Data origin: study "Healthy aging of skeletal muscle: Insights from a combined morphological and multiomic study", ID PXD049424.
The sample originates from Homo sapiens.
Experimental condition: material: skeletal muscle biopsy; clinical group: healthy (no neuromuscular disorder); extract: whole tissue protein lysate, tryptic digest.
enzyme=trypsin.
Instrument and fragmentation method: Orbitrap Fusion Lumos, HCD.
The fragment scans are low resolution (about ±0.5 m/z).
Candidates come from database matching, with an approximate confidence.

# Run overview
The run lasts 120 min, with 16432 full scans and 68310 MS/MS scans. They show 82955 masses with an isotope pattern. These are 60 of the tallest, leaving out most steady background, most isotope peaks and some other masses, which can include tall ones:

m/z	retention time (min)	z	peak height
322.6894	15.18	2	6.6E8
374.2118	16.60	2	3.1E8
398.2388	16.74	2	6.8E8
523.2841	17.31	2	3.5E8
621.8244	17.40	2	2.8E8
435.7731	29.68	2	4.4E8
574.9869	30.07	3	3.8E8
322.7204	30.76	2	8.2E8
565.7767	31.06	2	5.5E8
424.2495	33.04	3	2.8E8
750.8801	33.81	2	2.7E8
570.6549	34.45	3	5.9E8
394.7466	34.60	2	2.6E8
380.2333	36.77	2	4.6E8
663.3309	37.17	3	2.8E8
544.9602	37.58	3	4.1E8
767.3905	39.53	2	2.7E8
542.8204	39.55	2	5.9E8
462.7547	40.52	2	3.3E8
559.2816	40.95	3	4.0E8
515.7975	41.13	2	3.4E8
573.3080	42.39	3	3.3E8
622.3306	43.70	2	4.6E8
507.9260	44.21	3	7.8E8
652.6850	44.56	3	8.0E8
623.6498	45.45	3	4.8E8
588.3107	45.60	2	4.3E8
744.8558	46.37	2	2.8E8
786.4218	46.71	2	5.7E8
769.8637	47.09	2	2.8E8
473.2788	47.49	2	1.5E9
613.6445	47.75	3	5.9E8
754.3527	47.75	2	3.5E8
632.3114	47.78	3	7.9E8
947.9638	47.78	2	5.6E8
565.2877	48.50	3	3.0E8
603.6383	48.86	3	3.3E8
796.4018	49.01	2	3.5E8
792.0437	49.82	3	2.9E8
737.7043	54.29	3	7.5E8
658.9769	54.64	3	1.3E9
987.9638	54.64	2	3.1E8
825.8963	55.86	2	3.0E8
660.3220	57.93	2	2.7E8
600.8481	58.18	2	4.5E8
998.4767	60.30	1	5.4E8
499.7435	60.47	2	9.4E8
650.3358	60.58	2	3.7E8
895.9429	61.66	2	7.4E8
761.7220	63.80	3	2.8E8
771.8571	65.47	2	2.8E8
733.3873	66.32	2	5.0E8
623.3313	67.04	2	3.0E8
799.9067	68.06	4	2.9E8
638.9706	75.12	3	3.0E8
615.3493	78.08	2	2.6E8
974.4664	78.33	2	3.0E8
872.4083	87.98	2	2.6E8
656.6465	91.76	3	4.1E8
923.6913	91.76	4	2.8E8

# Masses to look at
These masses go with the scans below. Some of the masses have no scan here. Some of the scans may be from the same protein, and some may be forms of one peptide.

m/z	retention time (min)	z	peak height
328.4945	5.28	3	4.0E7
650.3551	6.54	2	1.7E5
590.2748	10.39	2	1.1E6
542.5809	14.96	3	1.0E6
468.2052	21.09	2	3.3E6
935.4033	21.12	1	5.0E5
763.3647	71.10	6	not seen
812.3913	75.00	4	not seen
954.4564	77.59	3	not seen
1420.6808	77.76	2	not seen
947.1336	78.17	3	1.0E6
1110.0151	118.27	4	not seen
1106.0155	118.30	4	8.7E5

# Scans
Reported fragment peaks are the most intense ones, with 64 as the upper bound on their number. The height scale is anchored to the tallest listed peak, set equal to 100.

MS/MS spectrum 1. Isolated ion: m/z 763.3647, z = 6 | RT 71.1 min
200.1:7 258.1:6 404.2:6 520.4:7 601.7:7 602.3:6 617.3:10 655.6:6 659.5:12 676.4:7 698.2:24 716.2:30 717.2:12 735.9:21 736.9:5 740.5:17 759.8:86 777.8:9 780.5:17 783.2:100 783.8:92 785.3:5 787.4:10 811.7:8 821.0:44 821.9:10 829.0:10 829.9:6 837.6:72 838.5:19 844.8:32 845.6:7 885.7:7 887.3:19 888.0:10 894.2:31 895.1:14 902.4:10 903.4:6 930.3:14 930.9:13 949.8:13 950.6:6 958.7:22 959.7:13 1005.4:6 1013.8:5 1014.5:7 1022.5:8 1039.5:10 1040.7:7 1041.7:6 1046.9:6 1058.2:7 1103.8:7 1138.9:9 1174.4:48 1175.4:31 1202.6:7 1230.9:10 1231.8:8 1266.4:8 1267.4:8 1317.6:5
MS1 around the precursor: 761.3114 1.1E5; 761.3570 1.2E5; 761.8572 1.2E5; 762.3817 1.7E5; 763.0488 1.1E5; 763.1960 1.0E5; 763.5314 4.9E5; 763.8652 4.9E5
Fragment ions: 404.2 y3+, 601.7 y10++, 617.3 y5+, 659.5 y11++, 698.2 y6-H2O+, 716.2 y6+ or y12++, 759.8 b20+++, 780.5 y13++, 783.8 b21+++, 787.4 y7+, 821.0 b22+++, 837.6 y14++, 844.8 b23+++, 894.2 y15++, 902.4 y8+, 903.4 y8+ 13C, 958.7 y16++, 1039.5 y9+, 1040.7 y9+ 13C, 1058.2 y18++, 1103.8 b19++, 1138.9 b20++, 1174.4 b21++, 1202.6 y10+, 1230.9 b22++, 1317.6 y11+
Interpretation: KHEAFESDLAAHQDRVEQ(+0.98)IAAIAQELNELDYHDAVNVNDR
Match probability: 0.30
Lower-ranked matches: KHEAFESDLAAHQ(+0.98)DRVEQIAAIAQELNELDYHDAVNVNDR, 0.30; KHEAFESDLAAHQDRVEQIAAIAQELN(+0.98)ELDYHDAVNVNDR, 0.05; KHEAFESDLAAHQDR(+0.98)VEQIAAIAQELNELDYHDAVNVNDR, 0.05
Positional isomers that this scan does not fully resolve.
Source protein: Alpha-actinin-2 (ACTN2, P35609), if the peptide is right

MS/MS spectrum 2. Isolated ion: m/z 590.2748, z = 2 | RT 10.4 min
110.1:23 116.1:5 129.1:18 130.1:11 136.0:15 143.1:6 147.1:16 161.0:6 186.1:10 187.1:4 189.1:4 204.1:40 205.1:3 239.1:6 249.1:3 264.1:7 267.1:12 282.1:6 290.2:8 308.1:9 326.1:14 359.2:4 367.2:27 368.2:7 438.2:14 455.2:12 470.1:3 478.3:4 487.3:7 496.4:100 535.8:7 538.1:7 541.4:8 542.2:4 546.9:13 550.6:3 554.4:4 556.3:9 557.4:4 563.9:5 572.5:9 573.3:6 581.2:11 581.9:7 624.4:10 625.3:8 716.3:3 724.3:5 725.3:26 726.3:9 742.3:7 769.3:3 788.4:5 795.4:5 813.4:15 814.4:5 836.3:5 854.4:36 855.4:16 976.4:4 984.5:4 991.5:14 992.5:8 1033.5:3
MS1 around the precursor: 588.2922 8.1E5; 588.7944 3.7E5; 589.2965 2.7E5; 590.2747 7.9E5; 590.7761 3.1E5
Fragment ions: 110.1 immonium H, 129.1 y1-H2O+, 136.0 immonium Y, 147.1 y1+, 161.0 a2+, 186.1 y2-H2O+, 189.1 b2+, 204.1 y2+, 308.1 b3-H2O+, 326.1 b3+, 367.2 y3+, 368.2 y3+ 13C, 438.2 y4+, 455.2 b4+, 496.4 y8++, 546.9 y9++, 556.3 b5+, 557.4 b5+ 13C, 581.2 precursor-H2O++, 624.4 y5+, 724.3 b6-H2O+, 725.3 y6+, 726.3 y6+ 13C, 742.3 b6+, 795.4 b7-H2O+, 813.4 b7+, 814.4 b7+ 13C, 836.3 y7-H2O+, 854.4 y7+, 855.4 y7+ 13C, 976.4 b8+, 991.5 y8+, 992.5 y8+ 13C, 1033.5 b9+
Interpretation: STHETWAYGK
Match probability: 0.99
Source protein: Alpha-actinin-2 (ACTN2, P35609)

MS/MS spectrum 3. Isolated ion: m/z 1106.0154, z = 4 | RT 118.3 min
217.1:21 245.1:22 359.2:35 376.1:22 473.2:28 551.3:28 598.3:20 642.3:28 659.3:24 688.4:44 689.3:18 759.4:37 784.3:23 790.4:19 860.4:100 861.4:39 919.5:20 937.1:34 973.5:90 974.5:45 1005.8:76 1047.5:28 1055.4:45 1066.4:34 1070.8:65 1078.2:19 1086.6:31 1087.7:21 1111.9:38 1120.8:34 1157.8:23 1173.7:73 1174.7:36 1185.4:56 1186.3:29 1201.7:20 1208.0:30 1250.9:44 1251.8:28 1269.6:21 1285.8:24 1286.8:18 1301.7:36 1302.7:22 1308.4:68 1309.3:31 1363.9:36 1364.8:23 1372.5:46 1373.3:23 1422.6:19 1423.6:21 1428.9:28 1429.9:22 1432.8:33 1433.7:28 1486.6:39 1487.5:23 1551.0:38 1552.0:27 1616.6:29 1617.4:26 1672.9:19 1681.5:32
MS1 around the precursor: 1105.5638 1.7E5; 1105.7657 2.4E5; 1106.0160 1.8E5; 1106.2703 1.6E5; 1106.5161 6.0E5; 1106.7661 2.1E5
Fragment ions: 551.3 y4+, 598.3 b6-NH3+, 688.4 y5+, 689.3 y5+ 13C, 759.4 y6+, 784.3 b7-NH3+, 790.4 y20+++, 860.4 y7+, 861.4 y7+ 13C, 937.1 y16++, 973.5 y8+, 974.5 y8+ 13C, 1005.8 y17++, 1055.4 y18++, 1078.2 y27+++, 1086.6 y9+, 1087.7 y9+ 13C, 1111.9 y19++, 1173.7 y10+, 1174.7 y10+ 13C, 1185.4 y20++, 1250.9 y21++, 1269.6 y32+++, 1301.7 y11+, 1302.7 y11+ 13C, 1308.4 y22++, 1372.5 y23++, 1486.6 y25++, 1672.9 y14+
Interpretation: AAPFNNWMEGAMEDLQ(+0.98)DMFIVHSIEEIQSLITAHEQFK
Match probability: 0.25
Lower-ranked matches: AAPFNNWMEGAMEDLQDMFIVHSIEEIQSLITAHEQFK picked at isotope +1, 0.25; AAPFNN(+0.98)WMEGAMEDLQDMFIVHSIEEIQSLITAHEQFK, 0.10; AAPFNNWMEGAMEDLQDMFIVHSIEEIQ(+0.98)SLITAHEQFK, 0.10
Source protein: Alpha-actinin-2 (ACTN2, P35609), if the peptide is right

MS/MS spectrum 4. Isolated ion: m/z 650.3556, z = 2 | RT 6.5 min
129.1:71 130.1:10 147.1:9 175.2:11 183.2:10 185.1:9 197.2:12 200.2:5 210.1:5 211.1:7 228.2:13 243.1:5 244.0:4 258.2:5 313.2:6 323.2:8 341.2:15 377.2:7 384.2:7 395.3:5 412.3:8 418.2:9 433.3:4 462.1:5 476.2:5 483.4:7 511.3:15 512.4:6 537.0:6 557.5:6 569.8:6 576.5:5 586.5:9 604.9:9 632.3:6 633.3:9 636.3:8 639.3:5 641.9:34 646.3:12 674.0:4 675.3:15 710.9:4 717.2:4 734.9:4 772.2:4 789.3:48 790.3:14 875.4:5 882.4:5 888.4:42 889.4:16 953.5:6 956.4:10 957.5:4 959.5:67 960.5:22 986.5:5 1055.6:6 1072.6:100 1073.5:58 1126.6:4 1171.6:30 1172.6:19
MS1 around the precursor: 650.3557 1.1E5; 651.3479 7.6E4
Fragment ions: 175.2 y1+, 200.2 a2+, 210.1 b2-H2O+, 211.1 b2-NH3+, 228.2 b2+, 323.2 b3-H2O+, 341.2 b3+, 384.2 a4+, 395.3 b4-NH3+, 412.3 b4+, 418.2 y3+, 483.4 a5+, 511.3 b5+, 512.4 b5+ 13C, 537.0 y9++, 586.5 y10++, 675.3 y5+, 772.2 y6-NH3+, 789.3 y6+, 790.3 y6+ 13C, 882.4 b8+, 888.4 y7+, 889.4 y7+ 13C, 959.5 y8+, 960.5 y8+ 13C, 1055.6 y9-NH3+, 1072.6 y9+, 1073.5 y9+ 13C, 1171.6 y10+, 1172.6 y10+ 13C
Interpretation: KVLAVNQENER
Match probability: 0.99
Source protein: Alpha-actinin-2 (ACTN2, P35609)

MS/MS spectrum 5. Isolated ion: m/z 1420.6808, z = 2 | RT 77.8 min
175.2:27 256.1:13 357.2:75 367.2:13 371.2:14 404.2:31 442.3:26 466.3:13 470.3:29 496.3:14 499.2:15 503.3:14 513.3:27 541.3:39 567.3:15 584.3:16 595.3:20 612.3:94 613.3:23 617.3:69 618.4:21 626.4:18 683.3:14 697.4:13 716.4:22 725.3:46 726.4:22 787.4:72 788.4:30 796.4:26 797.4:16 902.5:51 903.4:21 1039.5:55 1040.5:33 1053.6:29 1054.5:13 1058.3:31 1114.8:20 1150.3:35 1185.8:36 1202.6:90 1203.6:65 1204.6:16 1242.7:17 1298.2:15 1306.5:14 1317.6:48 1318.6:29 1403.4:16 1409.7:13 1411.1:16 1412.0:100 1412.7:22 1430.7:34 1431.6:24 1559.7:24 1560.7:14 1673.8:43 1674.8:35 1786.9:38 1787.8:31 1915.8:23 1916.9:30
Fragment ions: 175.2 y1+, 357.2 b3+, 404.2 y3+, 442.3 a4+, 470.3 b4+, 503.3 y4+, 513.3 a5+, 541.3 b5+, 584.3 a6+, 595.3 b6-NH3+, 612.3 b6+, 613.3 b6+ 13C, 617.3 y5+, 618.4 y5+ 13C, 697.4 a7+, 716.4 y6+, 725.3 b7+, 726.4 b7+ 13C, 787.4 y7+, 788.4 y7+ 13C, 796.4 b8+, 797.4 b8+ 13C, 902.5 y8+, 903.4 y8+ 13C, 1039.5 y9+, 1040.5 y9+ 13C, 1053.6 b10+, 1054.5 b10+ 13C, 1058.3 y18++, 1202.6 y10+, 1203.6 y10+ 13C, 1242.7 y22++, 1317.6 y11+, 1318.6 y11+ 13C, 1412.0 precursor-H2O++, 1430.7 y12+, 1431.6 y12+ 13C, 1559.7 y13+, 1560.7 y13+ 13C, 1674.8 y14+, 1787.8 y15+, 1916.9 y16+
Interpretation: VEQIAAIAQELN(+0.98)ELDYHDAVNVNDR
Match probability: 0.40
Lower-ranked matches: VEQIAAIAQ(+0.98)ELNELDYHDAVNVNDR, 0.35
Positional isomers that this scan does not fully resolve.
Source protein: Alpha-actinin-2 (ACTN2, P35609), if the peptide is right

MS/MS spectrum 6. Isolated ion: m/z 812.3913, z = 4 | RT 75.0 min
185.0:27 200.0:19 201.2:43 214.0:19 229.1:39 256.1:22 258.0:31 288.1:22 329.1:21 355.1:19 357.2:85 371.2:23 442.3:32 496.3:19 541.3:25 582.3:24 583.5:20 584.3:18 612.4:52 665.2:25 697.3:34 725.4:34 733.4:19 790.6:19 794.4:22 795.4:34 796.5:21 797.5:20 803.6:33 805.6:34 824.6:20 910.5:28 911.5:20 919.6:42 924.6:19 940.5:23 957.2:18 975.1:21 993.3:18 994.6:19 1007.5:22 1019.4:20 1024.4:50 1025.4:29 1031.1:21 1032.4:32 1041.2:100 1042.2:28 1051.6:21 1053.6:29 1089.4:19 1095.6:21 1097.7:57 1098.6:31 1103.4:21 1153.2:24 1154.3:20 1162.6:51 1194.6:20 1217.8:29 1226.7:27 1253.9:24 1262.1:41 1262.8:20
Fragment ions: 201.2 a2+, 229.1 b2+, 357.2 b3+, 442.3 a4+, 541.3 b5+, 582.3 y4+, 612.4 b6+, 697.3 y5+, 725.4 b7+, 805.6 y13++, 910.5 y7+ or y15-H2O++, 919.6 y15++, 924.6 b9+, 975.1 y16-H2O++, 1024.4 y8+, 1025.4 y8+ 13C, 1041.2 y17++, 1053.6 b10+, 1097.7 y18++, 1194.6 y10+
Interpretation: VEQIAAIAQELNELDYHDAVNVNDRC[+47.9847]QK
Match probability: 0.40
Source protein: Alpha-actinin-2 (ACTN2, P35609), if the peptide is right

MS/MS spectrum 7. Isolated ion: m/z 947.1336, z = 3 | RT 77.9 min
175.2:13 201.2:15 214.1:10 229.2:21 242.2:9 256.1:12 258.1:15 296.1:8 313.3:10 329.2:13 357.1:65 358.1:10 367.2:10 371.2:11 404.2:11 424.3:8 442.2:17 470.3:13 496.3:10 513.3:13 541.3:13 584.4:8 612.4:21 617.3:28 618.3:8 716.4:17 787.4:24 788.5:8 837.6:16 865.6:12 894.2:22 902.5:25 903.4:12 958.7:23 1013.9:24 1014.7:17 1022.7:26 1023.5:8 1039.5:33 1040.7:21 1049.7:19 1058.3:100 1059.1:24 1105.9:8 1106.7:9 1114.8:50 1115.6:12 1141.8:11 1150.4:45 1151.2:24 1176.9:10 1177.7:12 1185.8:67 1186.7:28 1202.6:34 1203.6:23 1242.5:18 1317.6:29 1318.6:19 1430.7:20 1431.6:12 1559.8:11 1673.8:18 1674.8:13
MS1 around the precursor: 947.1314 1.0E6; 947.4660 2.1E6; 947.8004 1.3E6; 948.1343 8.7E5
Fragment ions: 175.2 y1+, 201.2 a2+, 229.2 b2+, 329.2 a3+, 357.1 b3+, 358.1 b3+ 13C, 404.2 y3+, 470.3 b4+, 541.3 b5+, 612.4 b6+, 617.3 y5+, 618.3 y5+ 13C, 716.4 y6+, 787.4 y7+, 788.5 y7+ 13C, 837.6 y14++, 894.2 y15++, 902.5 y8+, 903.4 y8+ 13C, 958.7 y16++, 1022.7 y17++, 1039.5 y9+, 1040.7 y9+ 13C, 1058.3 y18++, 1114.8 y19++, 1150.4 y20++, 1185.8 y21++, 1202.6 y10+, 1203.6 y10+ 13C, 1242.5 y22++, 1317.6 y11+, 1318.6 y11+ 13C, 1430.7 y12+, 1431.6 y12+ 13C, 1559.8 y13+, 1673.8 y14+, 1674.8 y14+ 13C
Interpretation: VEQIAAIAQELNELDYHDAVNVNDR
Match probability: 0.99
Source protein: Alpha-actinin-2 (ACTN2, P35609)

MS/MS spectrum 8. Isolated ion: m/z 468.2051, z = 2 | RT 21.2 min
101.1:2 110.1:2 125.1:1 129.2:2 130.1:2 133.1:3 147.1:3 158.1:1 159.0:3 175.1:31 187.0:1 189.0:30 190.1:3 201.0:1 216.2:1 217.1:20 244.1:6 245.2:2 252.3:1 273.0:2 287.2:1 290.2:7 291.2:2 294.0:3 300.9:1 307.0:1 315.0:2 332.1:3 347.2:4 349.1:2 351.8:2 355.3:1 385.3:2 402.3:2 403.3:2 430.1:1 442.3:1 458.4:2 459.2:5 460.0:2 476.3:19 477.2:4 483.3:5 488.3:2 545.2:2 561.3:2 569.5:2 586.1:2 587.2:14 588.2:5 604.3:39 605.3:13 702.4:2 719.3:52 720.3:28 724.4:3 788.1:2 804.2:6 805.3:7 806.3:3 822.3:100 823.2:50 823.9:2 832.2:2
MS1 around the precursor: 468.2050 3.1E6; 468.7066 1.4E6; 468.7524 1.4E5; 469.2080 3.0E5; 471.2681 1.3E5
Fragment ions: 159.0 immonium W, 175.1 y1+, 189.0 a2+, 217.1 b2+, 290.2 y2+, 332.1 b3+, 476.3 y3+, 477.2 y3+ 13C, 587.2 y4-NH3+, 588.2 y4-NH3+ 13C, 604.3 y4+, 605.3 y4+ 13C, 719.3 y5+, 720.3 y5+ 13C, 804.2 y6-H2O+, 805.3 y6-NH3+, 806.3 y6-NH3+ 13C, 822.3 y6+, 823.2 y6+ 13C
Interpretation: ICDQWDR
Match probability: 0.90
Source protein: Alpha-actinin-2 (ACTN2, P35609)

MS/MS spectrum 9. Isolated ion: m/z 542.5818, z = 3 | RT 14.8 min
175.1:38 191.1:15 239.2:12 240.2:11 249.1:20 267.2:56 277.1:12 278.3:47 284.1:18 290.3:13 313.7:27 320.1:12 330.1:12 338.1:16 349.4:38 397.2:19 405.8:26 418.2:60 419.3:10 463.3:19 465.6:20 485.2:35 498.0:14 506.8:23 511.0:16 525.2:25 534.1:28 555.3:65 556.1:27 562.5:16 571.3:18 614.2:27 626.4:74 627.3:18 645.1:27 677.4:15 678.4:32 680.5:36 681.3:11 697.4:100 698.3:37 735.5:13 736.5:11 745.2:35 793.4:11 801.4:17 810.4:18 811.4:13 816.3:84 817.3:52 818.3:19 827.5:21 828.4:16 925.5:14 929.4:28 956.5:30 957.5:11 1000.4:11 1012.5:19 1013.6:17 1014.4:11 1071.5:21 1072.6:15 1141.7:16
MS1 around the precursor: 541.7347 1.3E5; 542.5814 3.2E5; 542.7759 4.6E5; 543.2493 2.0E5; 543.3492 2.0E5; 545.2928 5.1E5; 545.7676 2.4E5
Fragment ions: 175.1 y1+, 239.2 a2+, 249.1 b2-H2O+, 267.2 b2+, 278.3 y4++, 290.3 y2+, 313.7 y5++, 320.1 b3-H2O+, 338.1 b3+, 349.4 y6++, 405.8 y7++, 418.2 y3+, 419.3 y3+ 13C, 463.3 y8++, 485.2 b4+, 498.0 y9-H2O++, 506.8 y9++, 555.3 y4+, 571.3 y10++, 614.2 b5+, 626.4 y5+, 627.3 y5+ 13C, 645.1 y11++, 680.5 y12++, 697.4 y6+, 698.3 y6+ 13C, 745.2 y13++, 793.4 y7-NH3+, 810.4 y7+, 816.3 b7+, 817.3 b7+ 13C, 925.5 y8+, 929.4 b8+, 1000.4 b9+, 1012.5 y9+, 1071.5 b10+, 1072.6 b10+ 13C
Interpretation: HEAFESDLAAHQDR
Match probability: 0.99
Source protein: Alpha-actinin-2 (ACTN2, P35609) (or a close relative)

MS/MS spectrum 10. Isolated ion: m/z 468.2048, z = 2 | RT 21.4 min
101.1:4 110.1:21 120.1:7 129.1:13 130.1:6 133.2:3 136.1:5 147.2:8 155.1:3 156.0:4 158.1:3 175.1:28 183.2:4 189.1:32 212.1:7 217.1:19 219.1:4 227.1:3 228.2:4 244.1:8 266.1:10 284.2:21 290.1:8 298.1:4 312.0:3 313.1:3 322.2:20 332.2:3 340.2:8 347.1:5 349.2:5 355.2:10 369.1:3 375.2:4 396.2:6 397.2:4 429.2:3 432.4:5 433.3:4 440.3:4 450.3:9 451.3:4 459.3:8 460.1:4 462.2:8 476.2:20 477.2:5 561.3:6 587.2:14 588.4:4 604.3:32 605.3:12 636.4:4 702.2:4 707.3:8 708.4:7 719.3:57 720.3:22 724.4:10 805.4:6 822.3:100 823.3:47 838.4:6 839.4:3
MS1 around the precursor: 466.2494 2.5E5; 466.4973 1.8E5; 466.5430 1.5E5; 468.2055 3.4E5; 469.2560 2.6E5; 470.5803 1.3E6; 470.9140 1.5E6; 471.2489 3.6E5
The same precursor as scan 8 and at about the same time. The peaks in common include scan 8's b2+, b3+, y1+, y2+, y3+, y4+, y5+ and y6+.
Fragment ions: 158.1 y1-NH3+, 175.1 y1+, 189.1 a2+, 217.1 b2+, 290.1 y2+, 332.2 b3+, 476.2 y3+, 477.2 y3+ 13C, 587.2 y4-NH3+, 588.4 y4-NH3+ 13C, 604.3 y4+, 605.3 y4+ 13C, 719.3 y5+, 720.3 y5+ 13C, 805.4 y6-NH3+, 822.3 y6+, 823.3 y6+ 13C
Interpretation: ICDQWDR
Match probability: 0.90
Source protein: Alpha-actinin-2 (ACTN2, P35609)

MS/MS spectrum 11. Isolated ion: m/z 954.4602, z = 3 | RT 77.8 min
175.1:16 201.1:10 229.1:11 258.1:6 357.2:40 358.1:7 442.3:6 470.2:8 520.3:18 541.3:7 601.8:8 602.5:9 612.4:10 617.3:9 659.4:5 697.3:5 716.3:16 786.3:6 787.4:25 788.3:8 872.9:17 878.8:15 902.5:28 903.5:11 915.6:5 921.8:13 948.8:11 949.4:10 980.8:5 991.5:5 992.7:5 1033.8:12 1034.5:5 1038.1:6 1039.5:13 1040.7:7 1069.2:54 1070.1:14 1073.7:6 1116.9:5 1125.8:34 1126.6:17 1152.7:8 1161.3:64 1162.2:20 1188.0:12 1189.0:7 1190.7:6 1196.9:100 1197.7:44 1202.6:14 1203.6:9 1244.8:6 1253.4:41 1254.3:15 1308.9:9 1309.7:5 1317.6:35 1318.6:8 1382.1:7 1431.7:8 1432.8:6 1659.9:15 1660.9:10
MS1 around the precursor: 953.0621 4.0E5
Against scan 7, the neutral mass is about 21.98 Da heavier. Shared peaks include that scan's b6+, y1+, y5+, y7+, y8+, y9+, y10+ and y11+. Moved by the same mass, divided by the ion's charge: scan 7's y17++ to 1033.8, y18++ to 1069.2, y19++ to 1125.8, y20++ to 1161.3, y21++ to 1196.9.
Fragment ions: 175.1 y1+, 201.1 a2+, 229.1 b2+, 357.2 b3+, 358.1 b3+ 13C, 442.3 a4+, 470.2 b4+, 520.3 y9++, 541.3 b5+, 601.8 y10++, 612.4 b6+, 617.3 y5+, 659.4 y11++, 787.4 y7+, 788.3 y7+ 13C, 878.8 y23+++, 902.5 y8+, 903.5 y8+ 13C, 921.8 y24+++, 948.8 precursor-H2O+++, 980.8 b17++, 1033.8 y17++, 1038.1 b18++, 1039.5 y9+, 1040.7 y9+ 13C, 1069.2 y18++, 1073.7 b19++, 1125.8 y19++, 1161.3 y20++, 1188.0 y21-NH3++ or y21-H2O++, 1196.9 y21++, 1202.6 y10+, 1203.6 y10+ 13C, 1253.4 y22++, 1317.6 y11+, 1318.6 y11+ 13C, 1431.7 b13+, 1432.8 b13+ 13C, 1659.9 b15+, 1660.9 b15+ 13C
Interpretation: VEQIAAIAQELNELDYHDAVNVNDR and a sodium ion in place of a proton (+21.982 Da), position not fixed by the fragments
Match probability: 0.90
Source protein: Alpha-actinin-2 (ACTN2, P35609)

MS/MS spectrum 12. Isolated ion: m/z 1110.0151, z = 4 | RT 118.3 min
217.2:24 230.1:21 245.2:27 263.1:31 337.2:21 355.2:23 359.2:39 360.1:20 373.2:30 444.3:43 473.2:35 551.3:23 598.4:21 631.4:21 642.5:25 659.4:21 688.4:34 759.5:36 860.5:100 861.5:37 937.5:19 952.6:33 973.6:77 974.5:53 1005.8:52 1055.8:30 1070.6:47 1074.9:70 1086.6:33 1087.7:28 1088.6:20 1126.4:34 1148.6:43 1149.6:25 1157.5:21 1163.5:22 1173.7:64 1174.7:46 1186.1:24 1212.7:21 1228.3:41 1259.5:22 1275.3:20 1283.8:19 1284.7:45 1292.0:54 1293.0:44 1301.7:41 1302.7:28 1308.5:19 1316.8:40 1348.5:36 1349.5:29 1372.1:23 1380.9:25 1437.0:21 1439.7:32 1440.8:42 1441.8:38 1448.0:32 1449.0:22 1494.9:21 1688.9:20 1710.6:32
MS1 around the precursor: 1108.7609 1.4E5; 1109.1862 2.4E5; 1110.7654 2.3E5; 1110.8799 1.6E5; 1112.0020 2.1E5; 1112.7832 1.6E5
Fragment ions: 551.3 y4+, 598.4 b6-NH3+, 688.4 y5+, 759.5 y6+, 860.5 y7+, 861.5 y7+ 13C, 937.5 y16++, 973.6 y8+, 974.5 y8+ 13C, 1055.8 y18++, 1086.6 y9+, 1087.7 y9+ 13C, 1126.4 y29+++, 1173.7 y10+, 1174.7 y10+ 13C, 1259.5 y21++, 1275.3 y32+++, 1284.7 y11-H2O+, 1302.7 y11+, 1316.8 y22++, 1380.9 y23++, 1494.9 y25++, 1688.9 y29++
Interpretation: AAPFNNWMEGAMEDLQDM(+15.99)FIVHSIEEIQ(+0.98)SLITAHEQFK
Match probability: 0.45
Lower-ranked matches: AAPFNNWMEGAMEDLQ(+0.98)DM(+15.99)FIVHSIEEIQSLITAHEQFK, 0.05
Positional isomers that this scan does not fully resolve.
Source protein: Alpha-actinin-2 (ACTN2, P35609), if the peptide is right

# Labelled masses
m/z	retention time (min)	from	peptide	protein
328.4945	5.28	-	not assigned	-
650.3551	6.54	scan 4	KVLAVNQENER	ACTN2
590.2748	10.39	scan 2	STHETWAYGK	ACTN2
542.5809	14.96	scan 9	HEAFESDLAAHQDR	ACTN2 (or a close relative)
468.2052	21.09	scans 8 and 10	ICDQWDR	ACTN2
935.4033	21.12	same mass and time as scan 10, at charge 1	ICDQWDR	ACTN2
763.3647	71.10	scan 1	KHEAFESDLAAHQDRVEQ(+0.98)IAAIAQELNELDYHDAVNVNDR (only a guess)	ACTN2, if the peptide is right
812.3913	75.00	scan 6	VEQIAAIAQELNELDYHDAVNVNDRC[+47.9847]QK (only a guess)	ACTN2, if the peptide is right
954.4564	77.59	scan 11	VEQIAAIAQELNELDYHDAVNVNDR and a sodium ion in place of a proton (+21.982 Da), position not fixed by the fragments	ACTN2
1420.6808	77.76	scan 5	VEQIAAIAQELN(+0.98)ELDYHDAVNVNDR (only a guess)	ACTN2, if the peptide is right
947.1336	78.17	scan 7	VEQIAAIAQELNELDYHDAVNVNDR	ACTN2
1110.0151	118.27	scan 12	AAPFNNWMEGAMEDLQDM(+15.99)FIVHSIEEIQ(+0.98)SLITAHEQFK (only a guess)	ACTN2, if the peptide is right
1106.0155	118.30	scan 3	AAPFNNWMEGAMEDLQ(+0.98)DMFIVHSIEEIQSLITAHEQFK (only a guess)	ACTN2, if the peptide is right

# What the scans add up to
- Scans 2, 4, 7, 8, 9, 10 and 11: 5 peptides of Alpha-actinin-2 (ACTN2, P35609). These scans cover residues 271-281, 411-420, 444-482 and 486-492 of its 894 residues. 1 of the peptides could also come from a close relative. Scans 1, 3, 5, 6 and 12 may belong here too.